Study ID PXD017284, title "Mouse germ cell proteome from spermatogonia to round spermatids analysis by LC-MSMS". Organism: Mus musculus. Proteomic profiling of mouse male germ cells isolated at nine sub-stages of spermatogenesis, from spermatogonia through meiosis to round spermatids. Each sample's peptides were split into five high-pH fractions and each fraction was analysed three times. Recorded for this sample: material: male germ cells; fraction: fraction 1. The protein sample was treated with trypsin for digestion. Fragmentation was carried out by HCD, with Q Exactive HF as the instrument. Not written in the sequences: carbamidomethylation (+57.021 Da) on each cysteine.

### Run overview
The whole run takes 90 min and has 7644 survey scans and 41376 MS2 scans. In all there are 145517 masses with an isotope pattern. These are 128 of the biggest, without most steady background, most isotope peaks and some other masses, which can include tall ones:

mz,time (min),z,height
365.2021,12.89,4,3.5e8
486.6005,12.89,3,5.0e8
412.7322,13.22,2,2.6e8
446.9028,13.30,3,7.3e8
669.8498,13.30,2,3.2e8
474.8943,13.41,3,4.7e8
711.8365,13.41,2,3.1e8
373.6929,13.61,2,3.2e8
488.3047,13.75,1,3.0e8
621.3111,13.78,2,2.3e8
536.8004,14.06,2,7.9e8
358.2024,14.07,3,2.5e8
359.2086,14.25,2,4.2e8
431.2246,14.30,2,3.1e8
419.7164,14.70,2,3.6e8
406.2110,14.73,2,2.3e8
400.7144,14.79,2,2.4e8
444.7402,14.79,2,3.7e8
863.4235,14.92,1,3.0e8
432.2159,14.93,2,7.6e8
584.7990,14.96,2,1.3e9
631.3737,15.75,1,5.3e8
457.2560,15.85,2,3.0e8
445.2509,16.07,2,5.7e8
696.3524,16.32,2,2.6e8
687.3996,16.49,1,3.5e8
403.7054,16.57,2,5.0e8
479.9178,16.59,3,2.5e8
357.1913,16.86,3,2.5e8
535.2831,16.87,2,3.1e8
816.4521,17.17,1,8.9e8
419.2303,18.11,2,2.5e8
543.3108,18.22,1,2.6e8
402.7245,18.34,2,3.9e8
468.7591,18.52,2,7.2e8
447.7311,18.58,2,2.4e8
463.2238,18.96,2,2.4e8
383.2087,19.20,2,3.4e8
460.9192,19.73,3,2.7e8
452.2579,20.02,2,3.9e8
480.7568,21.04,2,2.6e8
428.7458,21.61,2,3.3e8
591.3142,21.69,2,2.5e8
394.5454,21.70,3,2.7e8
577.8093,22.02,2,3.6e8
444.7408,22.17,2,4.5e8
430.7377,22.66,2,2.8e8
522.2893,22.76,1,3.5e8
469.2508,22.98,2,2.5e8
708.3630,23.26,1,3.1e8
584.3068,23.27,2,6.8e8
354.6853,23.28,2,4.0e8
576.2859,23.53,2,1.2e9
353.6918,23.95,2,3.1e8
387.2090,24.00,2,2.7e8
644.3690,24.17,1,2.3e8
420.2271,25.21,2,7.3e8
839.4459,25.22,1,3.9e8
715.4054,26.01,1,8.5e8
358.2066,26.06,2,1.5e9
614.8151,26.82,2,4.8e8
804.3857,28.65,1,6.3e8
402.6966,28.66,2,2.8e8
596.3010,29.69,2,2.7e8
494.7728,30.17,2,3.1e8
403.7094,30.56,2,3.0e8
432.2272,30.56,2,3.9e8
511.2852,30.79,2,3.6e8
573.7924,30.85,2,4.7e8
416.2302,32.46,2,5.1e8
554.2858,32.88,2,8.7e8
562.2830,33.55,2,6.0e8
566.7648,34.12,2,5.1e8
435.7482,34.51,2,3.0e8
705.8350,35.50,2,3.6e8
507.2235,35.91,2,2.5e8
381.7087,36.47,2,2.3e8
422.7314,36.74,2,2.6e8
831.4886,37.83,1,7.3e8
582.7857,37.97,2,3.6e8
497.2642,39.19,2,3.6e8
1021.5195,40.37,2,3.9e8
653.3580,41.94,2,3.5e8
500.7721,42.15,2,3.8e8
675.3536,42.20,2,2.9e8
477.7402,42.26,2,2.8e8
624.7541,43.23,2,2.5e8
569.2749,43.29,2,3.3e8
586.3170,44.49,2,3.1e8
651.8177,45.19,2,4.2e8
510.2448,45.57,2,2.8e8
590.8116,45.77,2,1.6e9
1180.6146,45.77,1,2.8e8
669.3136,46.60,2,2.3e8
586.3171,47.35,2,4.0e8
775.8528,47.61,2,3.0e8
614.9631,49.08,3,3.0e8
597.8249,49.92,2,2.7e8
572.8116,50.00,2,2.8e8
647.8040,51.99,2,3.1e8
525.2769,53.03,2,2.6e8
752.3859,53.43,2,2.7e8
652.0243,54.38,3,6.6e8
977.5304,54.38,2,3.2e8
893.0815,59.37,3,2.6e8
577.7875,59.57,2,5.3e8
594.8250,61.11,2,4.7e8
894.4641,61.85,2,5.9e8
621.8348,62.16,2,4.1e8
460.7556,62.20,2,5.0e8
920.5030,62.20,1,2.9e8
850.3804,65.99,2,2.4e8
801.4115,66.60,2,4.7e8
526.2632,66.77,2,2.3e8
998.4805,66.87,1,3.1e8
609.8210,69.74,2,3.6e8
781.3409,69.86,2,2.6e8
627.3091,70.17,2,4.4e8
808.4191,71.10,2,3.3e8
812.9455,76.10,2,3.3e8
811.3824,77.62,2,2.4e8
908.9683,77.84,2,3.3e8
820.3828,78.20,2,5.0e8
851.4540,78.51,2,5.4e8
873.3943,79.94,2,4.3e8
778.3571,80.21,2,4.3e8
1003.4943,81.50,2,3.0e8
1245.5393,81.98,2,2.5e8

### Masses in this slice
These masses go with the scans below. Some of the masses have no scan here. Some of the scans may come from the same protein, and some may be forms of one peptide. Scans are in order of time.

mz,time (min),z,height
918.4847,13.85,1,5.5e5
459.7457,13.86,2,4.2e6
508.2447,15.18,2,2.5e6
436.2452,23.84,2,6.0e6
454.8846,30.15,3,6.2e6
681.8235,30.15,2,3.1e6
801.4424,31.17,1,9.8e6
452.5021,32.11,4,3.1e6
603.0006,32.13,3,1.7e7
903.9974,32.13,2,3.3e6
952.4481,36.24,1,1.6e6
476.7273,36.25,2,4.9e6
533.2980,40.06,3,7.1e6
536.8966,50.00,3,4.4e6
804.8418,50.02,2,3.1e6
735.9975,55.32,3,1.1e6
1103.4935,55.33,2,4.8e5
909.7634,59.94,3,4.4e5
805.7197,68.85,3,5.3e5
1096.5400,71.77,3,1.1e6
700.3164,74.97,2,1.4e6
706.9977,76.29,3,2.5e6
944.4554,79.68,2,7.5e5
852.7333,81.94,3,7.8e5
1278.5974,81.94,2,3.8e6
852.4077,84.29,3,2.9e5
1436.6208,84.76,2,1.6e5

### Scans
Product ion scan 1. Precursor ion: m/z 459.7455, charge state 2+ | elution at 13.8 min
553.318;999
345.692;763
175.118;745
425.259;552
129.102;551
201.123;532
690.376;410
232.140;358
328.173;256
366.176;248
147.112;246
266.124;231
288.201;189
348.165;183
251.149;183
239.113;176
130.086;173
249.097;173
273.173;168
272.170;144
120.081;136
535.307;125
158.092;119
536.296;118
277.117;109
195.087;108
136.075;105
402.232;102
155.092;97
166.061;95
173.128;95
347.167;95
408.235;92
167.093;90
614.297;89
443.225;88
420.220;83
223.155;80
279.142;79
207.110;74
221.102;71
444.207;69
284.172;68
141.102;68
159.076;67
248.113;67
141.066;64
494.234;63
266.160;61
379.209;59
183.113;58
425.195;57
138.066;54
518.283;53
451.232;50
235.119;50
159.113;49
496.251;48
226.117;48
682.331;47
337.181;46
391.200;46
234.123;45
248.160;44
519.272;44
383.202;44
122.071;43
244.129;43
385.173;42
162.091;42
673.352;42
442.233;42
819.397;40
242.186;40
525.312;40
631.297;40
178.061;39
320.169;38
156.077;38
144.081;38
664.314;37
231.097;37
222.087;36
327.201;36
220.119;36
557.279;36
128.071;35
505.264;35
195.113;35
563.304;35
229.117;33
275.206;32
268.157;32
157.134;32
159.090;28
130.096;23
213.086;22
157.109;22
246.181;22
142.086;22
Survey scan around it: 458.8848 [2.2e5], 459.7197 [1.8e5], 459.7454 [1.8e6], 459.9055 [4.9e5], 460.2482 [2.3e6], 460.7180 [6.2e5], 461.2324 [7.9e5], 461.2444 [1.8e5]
Ion assignments:
175.12	y1
288.20	y2
425.26	y3
553.32	y4
690.38	y5
345.69	y5(2+)
402.23	y6(2+)
229.12	b2
366.18	b3
494.23	b4
631.30	b5
157.11	y1-H2O
158.09	y1-NH3
408.24	y3-NH3
535.31	y4-H2O
536.30	y4-NH3
673.35	y5-NH3
337.18	y5-NH3(2+)
348.17	b3-H2O
201.12	a2
451.23	precursor-NH3(2+)
223.16	int(LH-CO)
251.15	int(LH)
266.12	int(HQ)
379.21	int(LHQ)
Potential peptides:
1. DLHQHLR - very strong, 99%

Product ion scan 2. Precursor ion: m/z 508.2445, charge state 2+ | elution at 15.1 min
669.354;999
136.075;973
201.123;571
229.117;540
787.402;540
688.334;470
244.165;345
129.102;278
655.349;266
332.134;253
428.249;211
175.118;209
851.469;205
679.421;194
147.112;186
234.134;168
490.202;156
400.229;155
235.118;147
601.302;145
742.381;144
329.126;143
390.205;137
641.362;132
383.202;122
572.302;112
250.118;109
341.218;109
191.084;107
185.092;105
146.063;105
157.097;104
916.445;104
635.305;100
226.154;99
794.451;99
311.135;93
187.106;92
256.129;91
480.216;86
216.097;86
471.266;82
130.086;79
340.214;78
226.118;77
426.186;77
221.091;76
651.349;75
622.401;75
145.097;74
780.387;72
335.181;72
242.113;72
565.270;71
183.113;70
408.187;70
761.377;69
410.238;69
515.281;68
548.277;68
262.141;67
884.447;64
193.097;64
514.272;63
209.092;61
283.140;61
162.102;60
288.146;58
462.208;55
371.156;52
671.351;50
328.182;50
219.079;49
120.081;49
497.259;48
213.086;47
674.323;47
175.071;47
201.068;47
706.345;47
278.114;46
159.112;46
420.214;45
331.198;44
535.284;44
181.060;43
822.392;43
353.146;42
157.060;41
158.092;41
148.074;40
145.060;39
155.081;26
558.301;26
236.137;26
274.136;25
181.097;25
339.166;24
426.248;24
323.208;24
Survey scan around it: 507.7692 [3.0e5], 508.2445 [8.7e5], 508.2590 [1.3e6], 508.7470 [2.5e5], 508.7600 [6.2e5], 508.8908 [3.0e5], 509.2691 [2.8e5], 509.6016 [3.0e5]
Ion assignments:
147.11	y1
244.17	y2
331.20	y3
428.25	y4
515.28	y5
572.30	y6
669.35	y7
335.18	y7(2+)
884.45	y9
219.08	b2
129.10	y1-H2O
130.09	y1-NH3
226.15	y2-H2O
410.24	y4-H2O
651.35	y7-H2O
780.39	y8-NH3
390.21	y8-H2O(2+)
201.07	b2-H2O
329.13	b3-H2O
191.08	a2
242.11	int(PGS)
283.14	int(QPG)
339.17	int(PGSP)
Potential peptides:
1. MSQPGSPSPK - very strong, 99%

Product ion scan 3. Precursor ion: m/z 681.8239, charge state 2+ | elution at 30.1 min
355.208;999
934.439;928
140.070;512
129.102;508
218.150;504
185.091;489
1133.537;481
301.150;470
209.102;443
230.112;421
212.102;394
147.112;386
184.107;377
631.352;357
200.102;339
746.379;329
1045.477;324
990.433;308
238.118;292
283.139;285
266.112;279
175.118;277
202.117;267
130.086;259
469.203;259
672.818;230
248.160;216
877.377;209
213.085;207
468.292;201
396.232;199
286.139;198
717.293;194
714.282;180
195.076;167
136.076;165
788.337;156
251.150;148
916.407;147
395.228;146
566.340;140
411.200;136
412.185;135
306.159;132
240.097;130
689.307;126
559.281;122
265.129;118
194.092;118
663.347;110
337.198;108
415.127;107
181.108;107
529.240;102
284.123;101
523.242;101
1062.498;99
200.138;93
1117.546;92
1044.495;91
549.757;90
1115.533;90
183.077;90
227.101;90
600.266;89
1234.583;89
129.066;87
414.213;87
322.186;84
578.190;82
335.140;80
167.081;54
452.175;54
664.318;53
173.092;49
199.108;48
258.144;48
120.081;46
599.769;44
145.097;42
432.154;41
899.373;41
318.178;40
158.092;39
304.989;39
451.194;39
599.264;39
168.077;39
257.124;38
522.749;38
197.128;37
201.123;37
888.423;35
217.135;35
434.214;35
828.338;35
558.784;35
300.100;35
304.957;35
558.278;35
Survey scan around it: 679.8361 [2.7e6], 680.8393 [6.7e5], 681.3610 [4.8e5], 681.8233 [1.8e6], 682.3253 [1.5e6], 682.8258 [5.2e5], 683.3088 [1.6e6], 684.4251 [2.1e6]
Ion assignments:
147.11	y1
218.15	y2
355.21	y3
468.29	y4
631.35	y5
746.38	y6
934.44	y8
1062.50	y9
1133.54	y10
1234.58	y11
230.11	b2
301.15	b3
129.10	y1-H2O
130.09	y1-NH3
200.14	y2-H2O
201.12	y2-NH3
337.20	y3-H2O
1044.50	y9-H2O
1045.48	y9-NH3
522.75	y9-H2O(2+)
523.24	y9-NH3(2+)
1115.53	y10-H2O
212.10	b2-H2O
213.09	b2-NH3
283.14	b3-H2O
284.12	b3-NH3
411.20	b4-H2O
412.19	b4-NH3
469.20	b5-NH3
599.26	b6-H2O
714.28	b7-H2O
990.43	b9-H2O
599.77	b11-H2O(2+)
202.12	a2
672.82	precursor-H2O(2+)
145.10	int(TA-CO)
173.09	int(TA)
181.11	int(HA-CO)
200.10	int(AQ)
209.10	int(HA)
251.15	int(LH)
257.12	int(AQG)
322.19	int(LHA)
414.21	int(YLH)
432.15	int(QGMD)
529.24	int(DYLH)
136.08	immonium Y
Potential peptides:
1. QTAQGMDYLHAK - very strong, 99%

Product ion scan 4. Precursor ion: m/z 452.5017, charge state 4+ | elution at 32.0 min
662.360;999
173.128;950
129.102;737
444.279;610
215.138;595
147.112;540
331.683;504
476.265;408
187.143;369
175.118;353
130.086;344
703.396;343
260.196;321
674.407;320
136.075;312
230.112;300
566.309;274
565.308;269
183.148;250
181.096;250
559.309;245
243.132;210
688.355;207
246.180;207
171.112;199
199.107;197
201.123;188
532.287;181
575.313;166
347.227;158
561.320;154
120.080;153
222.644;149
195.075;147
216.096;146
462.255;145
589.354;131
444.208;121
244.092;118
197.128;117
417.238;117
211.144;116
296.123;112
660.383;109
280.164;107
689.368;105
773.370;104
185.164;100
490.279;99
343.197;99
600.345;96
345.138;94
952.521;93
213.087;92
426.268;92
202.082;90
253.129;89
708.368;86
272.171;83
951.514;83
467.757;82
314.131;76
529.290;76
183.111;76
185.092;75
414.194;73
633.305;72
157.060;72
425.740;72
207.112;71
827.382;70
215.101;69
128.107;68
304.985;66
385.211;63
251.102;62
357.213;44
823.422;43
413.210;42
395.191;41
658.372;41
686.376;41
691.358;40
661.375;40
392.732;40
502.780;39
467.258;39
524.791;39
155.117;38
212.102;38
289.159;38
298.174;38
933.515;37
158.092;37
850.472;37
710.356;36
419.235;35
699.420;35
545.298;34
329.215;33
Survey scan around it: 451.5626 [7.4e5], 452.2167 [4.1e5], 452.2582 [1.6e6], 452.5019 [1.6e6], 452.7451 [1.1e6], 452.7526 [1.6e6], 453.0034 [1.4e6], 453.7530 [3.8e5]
Ion assignments:
147.11	y1
246.18	y2
347.23	y3
444.28	y4
222.64	y4(2+)
559.31	y5
658.37	y6
850.47	b7
425.74	b7(2+)
951.51	b8
476.27	b8(2+)
524.79	b9(2+)
575.31	b10(2+)
129.10	y1-H2O
130.09	y1-NH3
329.22	y3-H2O
426.27	y4-H2O
933.52	b8-H2O
467.26	b8-H2O(2+)
467.76	b8-NH3(2+)
566.31	b10-H2O(2+)
280.16	int(PTV-H2O)
296.12	int(DPT-H2O)
298.17	int(PTV)
314.13	int(DPT)
952.52	b8 iso1
Potential peptides:
1. KLERPPETPTVDPTVK - very strong, 99%

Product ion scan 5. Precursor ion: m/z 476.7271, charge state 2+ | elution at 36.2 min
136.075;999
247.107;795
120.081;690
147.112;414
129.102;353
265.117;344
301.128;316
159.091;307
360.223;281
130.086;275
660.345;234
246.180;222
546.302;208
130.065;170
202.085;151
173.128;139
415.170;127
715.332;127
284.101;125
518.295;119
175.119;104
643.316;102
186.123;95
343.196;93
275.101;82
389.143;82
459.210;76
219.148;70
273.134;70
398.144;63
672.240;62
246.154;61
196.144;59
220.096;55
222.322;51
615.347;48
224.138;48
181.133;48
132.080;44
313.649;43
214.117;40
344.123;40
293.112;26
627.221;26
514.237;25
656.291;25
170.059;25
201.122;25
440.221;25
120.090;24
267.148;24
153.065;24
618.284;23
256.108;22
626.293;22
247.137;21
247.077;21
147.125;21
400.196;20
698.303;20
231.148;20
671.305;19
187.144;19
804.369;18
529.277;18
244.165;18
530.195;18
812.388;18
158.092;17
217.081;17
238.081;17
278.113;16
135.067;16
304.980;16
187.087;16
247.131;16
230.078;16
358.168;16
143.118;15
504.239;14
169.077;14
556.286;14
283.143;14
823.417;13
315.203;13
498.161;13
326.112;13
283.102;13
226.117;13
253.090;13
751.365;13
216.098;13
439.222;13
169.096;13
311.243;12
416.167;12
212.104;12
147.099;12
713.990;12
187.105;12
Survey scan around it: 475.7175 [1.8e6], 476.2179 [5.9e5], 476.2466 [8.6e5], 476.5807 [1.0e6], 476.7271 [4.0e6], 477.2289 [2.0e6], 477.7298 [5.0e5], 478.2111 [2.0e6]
Ion assignments:
147.11	y1
246.18	y2
360.22	y3
546.30	y4
660.35	y5
293.11	b2
129.10	y1-H2O
130.09	y1-NH3
343.20	y3-NH3
529.28	y4-NH3
643.32	y5-NH3
275.10	b2-H2O
389.14	b3-H2O
265.12	a2
186.12	int(NV-CO)
214.12	int(NV)
273.13	int(NW-CO)
278.11	int(YN)
301.13	int(NW)
400.20	int(WNV)
415.17	int(NWN)
514.24	int(NWNV)
136.08	immonium Y
159.09	immonium W
Potential peptides:
1. EYNWNVK - very strong, 99%

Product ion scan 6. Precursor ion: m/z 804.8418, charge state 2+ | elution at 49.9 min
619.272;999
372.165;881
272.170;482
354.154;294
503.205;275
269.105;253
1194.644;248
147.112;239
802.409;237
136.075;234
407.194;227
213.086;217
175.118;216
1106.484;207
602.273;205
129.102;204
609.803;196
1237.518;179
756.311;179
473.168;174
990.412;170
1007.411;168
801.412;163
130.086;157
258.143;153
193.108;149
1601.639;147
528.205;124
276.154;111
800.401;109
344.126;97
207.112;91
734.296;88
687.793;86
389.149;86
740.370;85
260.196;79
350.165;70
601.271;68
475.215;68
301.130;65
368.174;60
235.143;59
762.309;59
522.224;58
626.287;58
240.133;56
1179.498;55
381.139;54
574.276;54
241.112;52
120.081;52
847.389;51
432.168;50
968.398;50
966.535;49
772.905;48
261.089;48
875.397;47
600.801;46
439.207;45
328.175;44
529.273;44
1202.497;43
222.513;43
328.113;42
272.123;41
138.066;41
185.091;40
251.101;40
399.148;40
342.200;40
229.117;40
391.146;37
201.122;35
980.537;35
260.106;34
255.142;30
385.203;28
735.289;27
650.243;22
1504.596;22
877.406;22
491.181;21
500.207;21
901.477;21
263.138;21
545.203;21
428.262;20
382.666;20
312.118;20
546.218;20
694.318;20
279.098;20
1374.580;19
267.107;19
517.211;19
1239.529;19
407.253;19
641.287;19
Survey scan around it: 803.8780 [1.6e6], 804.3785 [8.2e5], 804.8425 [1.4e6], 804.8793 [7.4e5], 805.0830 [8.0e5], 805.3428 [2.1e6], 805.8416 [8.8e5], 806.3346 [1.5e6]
Ion assignments:
147.11	y1
276.15	y2
407.19	y3
522.22	y4
619.27	y5
734.30	y6
847.39	y7
1007.41	y8
1106.48	y9
1237.52	y10
1374.58	y11
687.79	y11(2+)
372.17	b3
503.21	b4
602.27	b5
762.31	b6
990.41	b8
1202.50	b10
129.10	y1-H2O
130.09	y1-NH3
258.14	y2-H2O
354.15	b3-H2O
207.11	a2
574.28	a5
185.09	int(DP-CO)
201.12	int(LD-CO)
213.09	int(DP)
229.12	int(LD)
241.11	int(HM-CO)
260.11	int(VC)
261.09	int(ME)
269.11	int(HM)
301.13	int(YH)
328.11	int(DPD)
344.13	int(PDM)
368.17	int(HMV)
389.15	int(CLD)
391.15	int(MVC)
432.17	int(YHM)
473.17	int(PDME)
528.21	int(HMVC)
136.08	immonium Y
Potential peptides:
1. AYHMVCLDPDMEK - very strong, 99%

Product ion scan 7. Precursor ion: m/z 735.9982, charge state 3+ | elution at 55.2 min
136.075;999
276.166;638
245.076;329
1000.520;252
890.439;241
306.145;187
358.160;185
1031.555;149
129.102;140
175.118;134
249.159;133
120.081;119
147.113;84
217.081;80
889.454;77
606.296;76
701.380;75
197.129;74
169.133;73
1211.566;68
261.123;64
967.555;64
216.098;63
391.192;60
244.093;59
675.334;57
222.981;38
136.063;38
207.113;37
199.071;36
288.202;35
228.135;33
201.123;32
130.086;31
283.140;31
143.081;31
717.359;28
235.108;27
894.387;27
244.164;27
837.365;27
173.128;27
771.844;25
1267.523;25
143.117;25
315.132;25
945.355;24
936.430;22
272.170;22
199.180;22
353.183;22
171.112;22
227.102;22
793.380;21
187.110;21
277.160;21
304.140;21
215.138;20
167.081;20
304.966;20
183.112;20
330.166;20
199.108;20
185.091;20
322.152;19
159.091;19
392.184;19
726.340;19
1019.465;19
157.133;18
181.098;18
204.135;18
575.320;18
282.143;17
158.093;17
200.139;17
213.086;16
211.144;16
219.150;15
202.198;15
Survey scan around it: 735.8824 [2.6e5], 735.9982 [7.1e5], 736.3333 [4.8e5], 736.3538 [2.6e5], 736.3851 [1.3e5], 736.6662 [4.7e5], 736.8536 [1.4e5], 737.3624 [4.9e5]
Ion assignments:
175.12	y1
276.17	y2
391.19	y3
793.38	y7
890.44	y8
606.30	y11(2+)
771.84	y14(2+)
837.37	y15(2+)
894.39	y16(2+)
143.08	b2
306.15	b3
158.09	y1-NH3
167.08	int(PS-H2O)
185.09	int(PS)
199.07	int(SE-H2O)
200.14	int(LN-CO)
207.11	int(AY-CO)
213.09	int(DP)
217.08	int(SE)
228.14	int(LN)
235.11	int(AY)
245.08	int(ED)
304.14	int(PSH-H2O)
322.15	int(PSH)
330.17	int(LN[Deamidated]T)
136.08	immonium Y
Potential peptides:
1. AAYLNMSEDPSHPSMALN[Deamidated]TR - very strong, 99%

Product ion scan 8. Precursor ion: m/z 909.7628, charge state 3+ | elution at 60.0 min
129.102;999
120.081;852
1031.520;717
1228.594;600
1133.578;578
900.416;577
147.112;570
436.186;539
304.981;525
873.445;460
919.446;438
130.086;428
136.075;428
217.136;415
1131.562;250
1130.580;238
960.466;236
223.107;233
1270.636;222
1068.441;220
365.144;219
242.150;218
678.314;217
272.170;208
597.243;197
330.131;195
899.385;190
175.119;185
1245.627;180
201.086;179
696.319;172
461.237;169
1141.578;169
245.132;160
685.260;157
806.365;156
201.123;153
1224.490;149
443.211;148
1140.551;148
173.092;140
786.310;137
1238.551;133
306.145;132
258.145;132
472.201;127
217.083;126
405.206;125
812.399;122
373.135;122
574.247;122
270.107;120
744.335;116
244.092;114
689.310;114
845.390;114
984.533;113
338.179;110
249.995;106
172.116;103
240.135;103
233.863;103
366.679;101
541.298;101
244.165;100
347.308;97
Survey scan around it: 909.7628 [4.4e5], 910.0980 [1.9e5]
Ion assignments: nothing assigned
Potential peptides: no reliable match

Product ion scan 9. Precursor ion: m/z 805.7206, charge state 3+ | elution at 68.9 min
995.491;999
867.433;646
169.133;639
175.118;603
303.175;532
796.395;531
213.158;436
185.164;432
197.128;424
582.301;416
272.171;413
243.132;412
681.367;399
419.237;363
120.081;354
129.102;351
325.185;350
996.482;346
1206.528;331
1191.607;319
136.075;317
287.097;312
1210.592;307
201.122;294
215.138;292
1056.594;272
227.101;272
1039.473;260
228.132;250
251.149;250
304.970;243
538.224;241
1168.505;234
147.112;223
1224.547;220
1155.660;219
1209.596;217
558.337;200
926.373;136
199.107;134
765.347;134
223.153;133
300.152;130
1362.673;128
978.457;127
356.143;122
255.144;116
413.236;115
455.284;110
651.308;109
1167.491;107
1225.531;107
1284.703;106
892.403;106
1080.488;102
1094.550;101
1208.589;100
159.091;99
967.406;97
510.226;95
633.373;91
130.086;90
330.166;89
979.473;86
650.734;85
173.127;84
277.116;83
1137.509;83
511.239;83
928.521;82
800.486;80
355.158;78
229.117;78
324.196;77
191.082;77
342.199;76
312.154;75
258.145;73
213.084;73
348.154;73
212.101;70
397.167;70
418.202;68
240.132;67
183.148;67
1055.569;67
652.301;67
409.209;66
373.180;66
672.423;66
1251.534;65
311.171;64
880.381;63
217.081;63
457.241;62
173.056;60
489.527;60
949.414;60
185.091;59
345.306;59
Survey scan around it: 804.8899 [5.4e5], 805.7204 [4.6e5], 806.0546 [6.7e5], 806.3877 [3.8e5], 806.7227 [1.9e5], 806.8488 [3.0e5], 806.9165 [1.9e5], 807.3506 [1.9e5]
Ion assignments:
175.12	y1
272.17	y2
419.24	y3
582.30	y4
681.37	y5
796.40	y6
867.43	y7
995.49	y8
1094.55	y9
1191.61	y10
229.12	b2
538.22	b5
651.31	b6
765.35	b7
880.38	b8
967.41	b9
1080.49	b10
1137.51	b11
1224.55	b12
255.14	y2-NH3
978.46	y8-NH3
1206.53	b12-H2O
652.30	b13-H2O(2+)
201.12	a2
510.23	a5
240.13	int(SLG-H2O)
258.15	int(SLG)
325.19	int(PVQ)
120.08	immonium F
136.08	immonium Y
Potential peptides:
1. LDDGHLNN[Deamidated]SLGSPVQADVYFPR - strong, 95%

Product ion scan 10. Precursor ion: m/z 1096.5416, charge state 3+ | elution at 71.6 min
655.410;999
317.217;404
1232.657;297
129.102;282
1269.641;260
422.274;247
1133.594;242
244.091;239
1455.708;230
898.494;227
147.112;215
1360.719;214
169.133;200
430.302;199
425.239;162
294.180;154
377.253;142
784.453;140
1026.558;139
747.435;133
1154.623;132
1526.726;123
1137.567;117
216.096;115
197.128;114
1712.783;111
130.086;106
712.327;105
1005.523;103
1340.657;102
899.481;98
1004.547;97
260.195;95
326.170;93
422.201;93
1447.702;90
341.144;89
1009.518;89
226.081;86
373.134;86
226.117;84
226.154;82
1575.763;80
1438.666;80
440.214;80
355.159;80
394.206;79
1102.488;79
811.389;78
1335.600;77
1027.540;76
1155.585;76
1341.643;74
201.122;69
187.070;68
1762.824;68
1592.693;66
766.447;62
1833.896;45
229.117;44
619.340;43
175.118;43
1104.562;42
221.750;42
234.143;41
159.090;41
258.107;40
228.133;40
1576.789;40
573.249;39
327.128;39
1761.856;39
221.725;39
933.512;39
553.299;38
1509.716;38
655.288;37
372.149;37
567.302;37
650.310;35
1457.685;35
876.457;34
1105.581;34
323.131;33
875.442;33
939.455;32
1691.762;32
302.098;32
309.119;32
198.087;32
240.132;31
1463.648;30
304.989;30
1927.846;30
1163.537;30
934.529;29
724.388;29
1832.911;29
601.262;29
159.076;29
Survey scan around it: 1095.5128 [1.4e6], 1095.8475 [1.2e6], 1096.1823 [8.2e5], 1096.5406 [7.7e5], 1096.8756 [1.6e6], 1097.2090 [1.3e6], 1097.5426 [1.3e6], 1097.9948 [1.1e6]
Ion assignments:
147.11	y1
260.20	y2
317.22	y3
430.30	y4
655.41	y6
784.45	y7
898.49	y8
1026.56	y9
1154.62	y10
1269.64	y11
1340.66	y12
1455.71	y13
1526.73	y14
1712.78	y16
226.15	b2
422.27	b4
747.44	b7
933.51	b8
1004.55	b9
1133.59	b10
567.30	b10(2+)
1232.66	b11
1360.72	b12
724.39	b13(2+)
1761.86	b16
1832.91	b17
129.10	y1-H2O
130.09	y1-NH3
766.45	y7-H2O
1009.52	y9-NH3
1137.57	y10-NH3
1438.67	y13-NH3
1509.72	y14-NH3
159.08	int(GE-CO)
169.13	int(PV-CO)
187.07	int(GE)
197.13	int(PV)
198.09	int(QS-H2O)
201.12	int(LD-CO)
216.10	int(QS)
226.12	int(PQ)
228.13	int(VQ)
229.12	int(LD)
244.09	int(DQ)
258.11	int(GEA)
294.18	int(PPV)
302.10	int(N[Deamidated]AD)
323.13	int(NEP-H2O)
326.17	int(PLD)
341.14	int(NEP)
355.16	int(EPQ)
372.15	int(DQQ)
373.13	int(GEAN[Deamidated])
425.24	int(VPLD)
619.34	int(PPVPLD)
712.33	int(PLDWAE)
159.09	immonium W
Potential peptides:
1. KPPVPLDWAEVQSQGEAN[Deamidated]ADQQNEPQLGLK - strong, 90%

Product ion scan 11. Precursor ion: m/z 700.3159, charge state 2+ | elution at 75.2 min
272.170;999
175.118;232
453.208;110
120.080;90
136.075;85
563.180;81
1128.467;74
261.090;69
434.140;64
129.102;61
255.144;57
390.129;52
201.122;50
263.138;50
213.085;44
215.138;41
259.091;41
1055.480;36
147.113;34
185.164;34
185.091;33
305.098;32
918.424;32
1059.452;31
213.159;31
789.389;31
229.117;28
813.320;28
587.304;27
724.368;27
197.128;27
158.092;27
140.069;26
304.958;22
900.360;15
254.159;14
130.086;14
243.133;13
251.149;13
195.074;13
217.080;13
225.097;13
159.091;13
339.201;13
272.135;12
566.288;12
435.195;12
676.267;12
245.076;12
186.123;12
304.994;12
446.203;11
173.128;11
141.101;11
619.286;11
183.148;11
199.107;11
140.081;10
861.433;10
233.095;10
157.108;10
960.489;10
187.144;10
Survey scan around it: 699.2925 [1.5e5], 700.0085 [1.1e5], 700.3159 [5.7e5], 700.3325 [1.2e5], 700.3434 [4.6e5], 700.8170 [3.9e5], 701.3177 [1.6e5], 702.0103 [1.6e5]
Ion assignments:
175.12	y1
272.17	y2
587.30	y5
724.37	y6
305.10	b2
434.14	b3
563.18	b4
676.27	b5
813.32	b6
900.36	b7
1128.47	b9
157.11	y1-H2O
158.09	y1-NH3
254.16	y2-H2O
255.14	y2-NH3
173.13	int(SL-CO)
185.09	int(DP-CO)
201.12	int(SL)
213.09	int(DP)
215.14	int(EL-CO)
225.10	int(HS)
229.12	int(LD)
233.10	int(ME-CO)
243.13	int(EL)
251.15	int(LH)
259.09	int(EE)
261.09	int(ME)
390.13	int(MEE)
453.21	int(HSLD)
Potential peptides:
1. [Acetyl]-MMEELHSLDPR - very strong, 99%

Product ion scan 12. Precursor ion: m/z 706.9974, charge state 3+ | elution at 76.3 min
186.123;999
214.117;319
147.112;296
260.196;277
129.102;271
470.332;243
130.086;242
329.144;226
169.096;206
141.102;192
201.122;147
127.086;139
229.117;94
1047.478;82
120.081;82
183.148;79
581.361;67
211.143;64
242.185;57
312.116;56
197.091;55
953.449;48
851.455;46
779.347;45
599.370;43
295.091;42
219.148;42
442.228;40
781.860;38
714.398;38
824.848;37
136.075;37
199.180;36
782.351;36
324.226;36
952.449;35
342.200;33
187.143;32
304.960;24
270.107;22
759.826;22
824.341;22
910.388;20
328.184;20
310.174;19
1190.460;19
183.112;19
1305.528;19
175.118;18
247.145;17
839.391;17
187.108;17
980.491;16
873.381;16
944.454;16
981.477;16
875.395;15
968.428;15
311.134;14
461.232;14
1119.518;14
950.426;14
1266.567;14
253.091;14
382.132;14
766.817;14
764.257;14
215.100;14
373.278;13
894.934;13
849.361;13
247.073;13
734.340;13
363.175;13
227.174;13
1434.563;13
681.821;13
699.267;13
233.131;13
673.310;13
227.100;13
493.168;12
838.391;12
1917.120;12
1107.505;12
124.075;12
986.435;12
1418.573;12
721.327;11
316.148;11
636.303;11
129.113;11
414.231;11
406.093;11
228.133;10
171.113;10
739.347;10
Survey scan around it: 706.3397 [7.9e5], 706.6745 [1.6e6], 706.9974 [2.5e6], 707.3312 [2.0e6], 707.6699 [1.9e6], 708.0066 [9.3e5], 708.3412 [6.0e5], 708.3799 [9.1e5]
Ion assignments:
147.11	y1
260.20	y2
373.28	y3
187.14	y3(2+)
470.33	y4
599.37	y5
714.40	y6
851.46	y7
980.49	y8
839.39	y14(2+)
953.45	y16(2+)
214.12	b2
329.14	b3
442.23	b4
129.10	y1-H2O
130.09	y1-NH3
242.19	y2-H2O
581.36	y5-H2O
197.09	b2-NH3
311.13	b3-H2O
312.12	b3-NH3
186.12	a2
414.23	a4
183.11	int(LS-H2O)
183.15	int(PI-CO)
187.11	int(VD-CO)
199.18	int(LL-CO)
201.12	int(LS)
211.14	int(PI)
215.10	int(VD)
227.10	int(EP)
227.17	int(LL)
228.13	int(VQ)
229.12	int(DL)
253.09	int(HD)
324.23	int(PIL)
328.18	int(VDL)
342.20	int(DLL)
382.13	int(EHD)
Potential peptides:
1. NVDLLSDMVQEHDEPILK with an aluminium ion in place of three protons (+23.958 Da) (unlocalised) - strong, 90%

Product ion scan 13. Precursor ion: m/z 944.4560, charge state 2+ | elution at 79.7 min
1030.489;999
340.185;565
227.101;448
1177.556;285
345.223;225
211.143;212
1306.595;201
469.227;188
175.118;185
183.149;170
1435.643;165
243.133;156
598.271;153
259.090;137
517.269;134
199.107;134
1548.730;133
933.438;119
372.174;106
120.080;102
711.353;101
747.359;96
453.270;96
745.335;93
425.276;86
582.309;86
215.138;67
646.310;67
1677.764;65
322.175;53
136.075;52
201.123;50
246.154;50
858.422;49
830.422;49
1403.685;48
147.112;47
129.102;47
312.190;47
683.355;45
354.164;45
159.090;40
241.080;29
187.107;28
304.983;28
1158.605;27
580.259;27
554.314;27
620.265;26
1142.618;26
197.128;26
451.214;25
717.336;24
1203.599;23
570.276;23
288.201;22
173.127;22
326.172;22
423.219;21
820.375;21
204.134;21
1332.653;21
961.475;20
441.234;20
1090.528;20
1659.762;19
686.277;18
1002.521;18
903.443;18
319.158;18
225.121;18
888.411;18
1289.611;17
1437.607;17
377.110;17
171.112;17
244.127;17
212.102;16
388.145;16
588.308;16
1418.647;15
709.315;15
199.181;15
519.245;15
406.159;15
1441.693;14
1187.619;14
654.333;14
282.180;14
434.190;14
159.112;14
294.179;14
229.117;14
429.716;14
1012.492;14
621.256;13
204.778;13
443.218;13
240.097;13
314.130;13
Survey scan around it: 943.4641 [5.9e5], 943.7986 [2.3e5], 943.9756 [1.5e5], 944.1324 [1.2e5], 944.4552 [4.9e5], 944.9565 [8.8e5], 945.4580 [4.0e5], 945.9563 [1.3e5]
Ion assignments:
175.12	y1
246.15	y2
345.22	y3
517.27	y5
646.31	y6
747.36	y7
933.44	y8
1030.49	y9
1177.56	y10
1306.60	y11
1435.64	y12
1548.73	y13
1677.76	y14
211.14	b2
340.19	b3
453.27	b4
582.31	b5
711.35	b6
858.42	b7
443.22	y4-NH3
709.32	y12-H2O(2+)
1659.76	y14-H2O
322.18	b3-H2O
183.15	a2
312.19	a3
425.28	a4
554.31	a5
683.36	a6
830.42	a7
171.11	int(VA)
199.11	int(PE-CO)
215.14	int(EL-CO)
225.12	int(EL-H2O)
227.10	int(PE)
241.08	int(EE-H2O)
243.13	int(EL)
259.09	int(EE)
354.16	int(ELE-H2O)
372.17	int(ELE)
388.15	int(EEF-H2O)
406.16	int(EEF)
469.23	int(PELE)
519.25	int(LEEF)
598.27	int(PELEE)
686.28	int(PWTEGD)
745.34	int(PELEEF)
120.08	immonium F
159.09	immonium W
Potential peptides:
1. LPELEEFPWTEGDVAR - very strong, 99%

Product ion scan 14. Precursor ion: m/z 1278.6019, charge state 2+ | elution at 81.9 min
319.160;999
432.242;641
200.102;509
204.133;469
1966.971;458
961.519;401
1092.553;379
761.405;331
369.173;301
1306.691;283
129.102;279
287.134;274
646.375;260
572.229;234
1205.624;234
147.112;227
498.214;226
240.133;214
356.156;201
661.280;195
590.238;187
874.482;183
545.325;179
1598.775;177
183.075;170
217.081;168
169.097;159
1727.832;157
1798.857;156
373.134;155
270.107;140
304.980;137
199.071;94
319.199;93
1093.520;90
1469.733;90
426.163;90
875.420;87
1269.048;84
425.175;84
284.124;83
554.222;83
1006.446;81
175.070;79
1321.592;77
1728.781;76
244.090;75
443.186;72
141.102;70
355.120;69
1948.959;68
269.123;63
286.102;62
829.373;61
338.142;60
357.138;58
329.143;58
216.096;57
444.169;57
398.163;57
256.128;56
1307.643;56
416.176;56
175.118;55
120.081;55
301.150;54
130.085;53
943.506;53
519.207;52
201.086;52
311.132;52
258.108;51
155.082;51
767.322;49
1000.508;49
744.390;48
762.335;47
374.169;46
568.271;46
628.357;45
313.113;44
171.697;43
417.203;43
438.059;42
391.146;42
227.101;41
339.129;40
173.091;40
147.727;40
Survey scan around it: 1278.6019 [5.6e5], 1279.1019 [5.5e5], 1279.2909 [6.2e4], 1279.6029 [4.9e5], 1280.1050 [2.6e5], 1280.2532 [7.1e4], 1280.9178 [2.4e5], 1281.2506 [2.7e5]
Ion assignments:
147.11	y1
204.13	y2
319.16	y3
432.24	y4
545.33	y5
646.38	y6
761.41	y7
874.48	y8
961.52	y9
1092.55	y10
1205.62	y11
1306.69	y12
1469.73	y13
1598.78	y14
1727.83	y15
1798.86	y16
1966.97	y18
200.10	b2
287.13	b3
374.17	b4
590.24	b6
829.37	b9
129.10	y1-H2O
130.09	y1-NH3
301.15	y3-H2O
628.36	y6-H2O
943.51	y9-H2O
1948.96	y18-H2O
183.08	b2-NH3
269.12	b3-H2O
270.11	b3-NH3
356.16	b4-H2O
357.14	b4-NH3
443.19	b5-H2O
444.17	b5-NH3
572.23	b6-H2O
141.10	int(PA-CO)
169.10	int(PA)
173.09	int(AE-CO)
175.07	int(SS)
199.07	int(SE-H2O)
201.09	int(AE)
216.10	int(QS)
217.08	int(SE)
227.10	int(EP)
240.13	int(PAA)
369.17	int(EPAA)
391.15	int(SSSE)
498.21	int(PAAEE)
661.28	int(PAAEEY)
Potential peptides:
1. AQSSSEPAAEEYTLMSIDTIIN[Deamidated]GK - very strong, 99%

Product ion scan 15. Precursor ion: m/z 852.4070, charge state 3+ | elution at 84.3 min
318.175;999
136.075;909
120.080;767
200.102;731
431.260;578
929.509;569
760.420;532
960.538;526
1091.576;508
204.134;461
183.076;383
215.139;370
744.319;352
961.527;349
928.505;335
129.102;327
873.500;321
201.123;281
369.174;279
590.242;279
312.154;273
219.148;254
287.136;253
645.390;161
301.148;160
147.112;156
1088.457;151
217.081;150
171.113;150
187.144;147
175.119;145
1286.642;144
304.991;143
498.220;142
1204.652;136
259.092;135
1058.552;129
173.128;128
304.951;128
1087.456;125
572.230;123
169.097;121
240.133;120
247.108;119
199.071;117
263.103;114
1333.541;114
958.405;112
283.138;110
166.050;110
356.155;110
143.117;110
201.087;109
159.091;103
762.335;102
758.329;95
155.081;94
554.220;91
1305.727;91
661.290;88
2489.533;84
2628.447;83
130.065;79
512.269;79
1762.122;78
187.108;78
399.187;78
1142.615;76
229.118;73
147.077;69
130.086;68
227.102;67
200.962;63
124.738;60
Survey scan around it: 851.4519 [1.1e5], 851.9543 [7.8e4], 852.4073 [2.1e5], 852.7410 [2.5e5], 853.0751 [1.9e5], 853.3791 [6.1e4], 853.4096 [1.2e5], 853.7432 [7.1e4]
Compared with scan 14, the neutral mass is about 0.99 Da lighter. Recurring here: that scan's b2, b3, b6, y1 and y2. Shifted by that mass: scan 14's y3 to 318.18, y4 to 431.26, y6 to 645.39, y7 to 760.42, y8 to 873.50.
Ion assignments:
147.11	y1
204.13	y2
318.18	y3
431.26	y4
645.39	y6
760.42	y7
873.50	y8
960.54	y9
1091.58	y10
1204.65	y11
1305.73	y12
200.10	b2
287.14	b3
590.24	b6
758.33	b8
958.41	b10
1087.46	b11
129.10	y1-H2O
130.09	y1-NH3
187.11	y2-NH3
301.15	y3-NH3
183.08	b2-NH3
356.16	b4-H2O
572.23	b6-H2O
1333.54	b13-H2O
169.10	int(PA)
173.13	int(SI-CO)
187.14	int(TL-CO)
199.07	int(SE-H2O)
201.09	int(AE)
201.12	int(SI)
215.14	int(TL)
217.08	int(SE)
227.10	int(EP)
229.12	int(ID)
240.13	int(PAA)
259.09	int(EE)
369.17	int(EPAA)
498.22	int(PAAEE)
136.08	immonium Y
1088.46	b11 iso1
Potential peptides:
1. AQSSSEPAAEEYTLMSIDTIINGK - very strong, 99%

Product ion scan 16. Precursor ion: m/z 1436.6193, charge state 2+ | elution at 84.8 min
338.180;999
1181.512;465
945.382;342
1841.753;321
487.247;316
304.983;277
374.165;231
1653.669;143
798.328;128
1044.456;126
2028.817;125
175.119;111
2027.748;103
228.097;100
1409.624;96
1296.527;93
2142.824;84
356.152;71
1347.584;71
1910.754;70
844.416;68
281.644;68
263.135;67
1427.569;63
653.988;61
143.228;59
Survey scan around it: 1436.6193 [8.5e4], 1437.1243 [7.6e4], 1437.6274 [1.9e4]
Ion assignments:
175.12	y1
338.18	y2
798.33	y6
945.38	y7
1044.46	y8
1181.51	y9
1296.53	y10
1409.62	y11
1653.67	y13
1841.75	y15
2142.82	y17
374.17	b4
487.25	b5
1347.58	b12
228.10	b3-H2O
356.15	b4-H2O
Potential peptides:
1. SSAQLLEDWGMEDIDHVFSEEDYR as its M+1 isotope - very strong, 99%

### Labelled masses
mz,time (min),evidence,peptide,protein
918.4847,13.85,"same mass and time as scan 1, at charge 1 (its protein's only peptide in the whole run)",DLHQHLR,Vma12 (rests on one peptide)
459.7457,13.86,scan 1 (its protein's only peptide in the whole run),DLHQHLR,Vma12 (rests on one peptide)
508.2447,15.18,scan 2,MSQPGSPSPK,Chd4
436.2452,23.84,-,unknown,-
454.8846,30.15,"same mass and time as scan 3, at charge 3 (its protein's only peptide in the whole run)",QTAQGMDYLHAK,Araf (or a close relative) (rests on one peptide)
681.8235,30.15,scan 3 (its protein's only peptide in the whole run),QTAQGMDYLHAK,Araf (or a close relative) (rests on one peptide)
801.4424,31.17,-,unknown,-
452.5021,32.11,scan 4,KLERPPETPTVDPTVK,Chd4
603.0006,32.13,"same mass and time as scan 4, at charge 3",KLERPPETPTVDPTVK,Chd4
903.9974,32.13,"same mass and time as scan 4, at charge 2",KLERPPETPTVDPTVK,Chd4
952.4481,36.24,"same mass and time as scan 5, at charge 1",EYNWNVK,Paf1
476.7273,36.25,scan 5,EYNWNVK,Paf1
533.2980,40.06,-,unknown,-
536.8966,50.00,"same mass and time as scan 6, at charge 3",AYHMVCLDPDMEK,Chd4
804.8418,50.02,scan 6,AYHMVCLDPDMEK,Chd4
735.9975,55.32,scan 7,AAYLNMSEDPSHPSMALN[Deamidated]TR,Chd4
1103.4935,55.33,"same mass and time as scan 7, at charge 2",AAYLNMSEDPSHPSMALN[Deamidated]TR,Chd4
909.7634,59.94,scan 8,unknown,-
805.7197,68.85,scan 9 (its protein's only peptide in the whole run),LDDGHLNN[Deamidated]SLGSPVQADVYFPR,Lgalsl (rests on one peptide)
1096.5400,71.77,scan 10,KPPVPLDWAEVQSQGEAN[Deamidated]ADQQNEPQLGLK,Uba2
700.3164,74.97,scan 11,[Acetyl]-MMEELHSLDPR,Tlk2
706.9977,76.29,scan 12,"NVDLLSDMVQEHDEPILK and an aluminium ion in place of three protons (+23.958 Da), position not fixed by the fragments",Nap1l1
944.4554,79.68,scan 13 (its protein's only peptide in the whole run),LPELEEFPWTEGDVAR,Abtb2 (rests on one peptide)
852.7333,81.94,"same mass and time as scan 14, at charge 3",AQSSSEPAAEEYTLMSIDTIIN[Deamidated]GK,Gclc
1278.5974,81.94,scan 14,AQSSSEPAAEEYTLMSIDTIIN[Deamidated]GK,Gclc
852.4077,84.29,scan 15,AQSSSEPAAEEYTLMSIDTIINGK,Gclc
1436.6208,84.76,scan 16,SSAQLLEDWGMEDIDHVFSEEDYR as its M+1 isotope,Chd4

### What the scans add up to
- Scans 2, 4, 6, 7 and 16: 5 peptides of Chromodomain-helicase-DNA-binding protein 4 (Chd4, Q6PDQ2). These scans cover residues 143-166, 384-396, 689-704, 1523-1532 and 1805-1824 of its 1915 residues.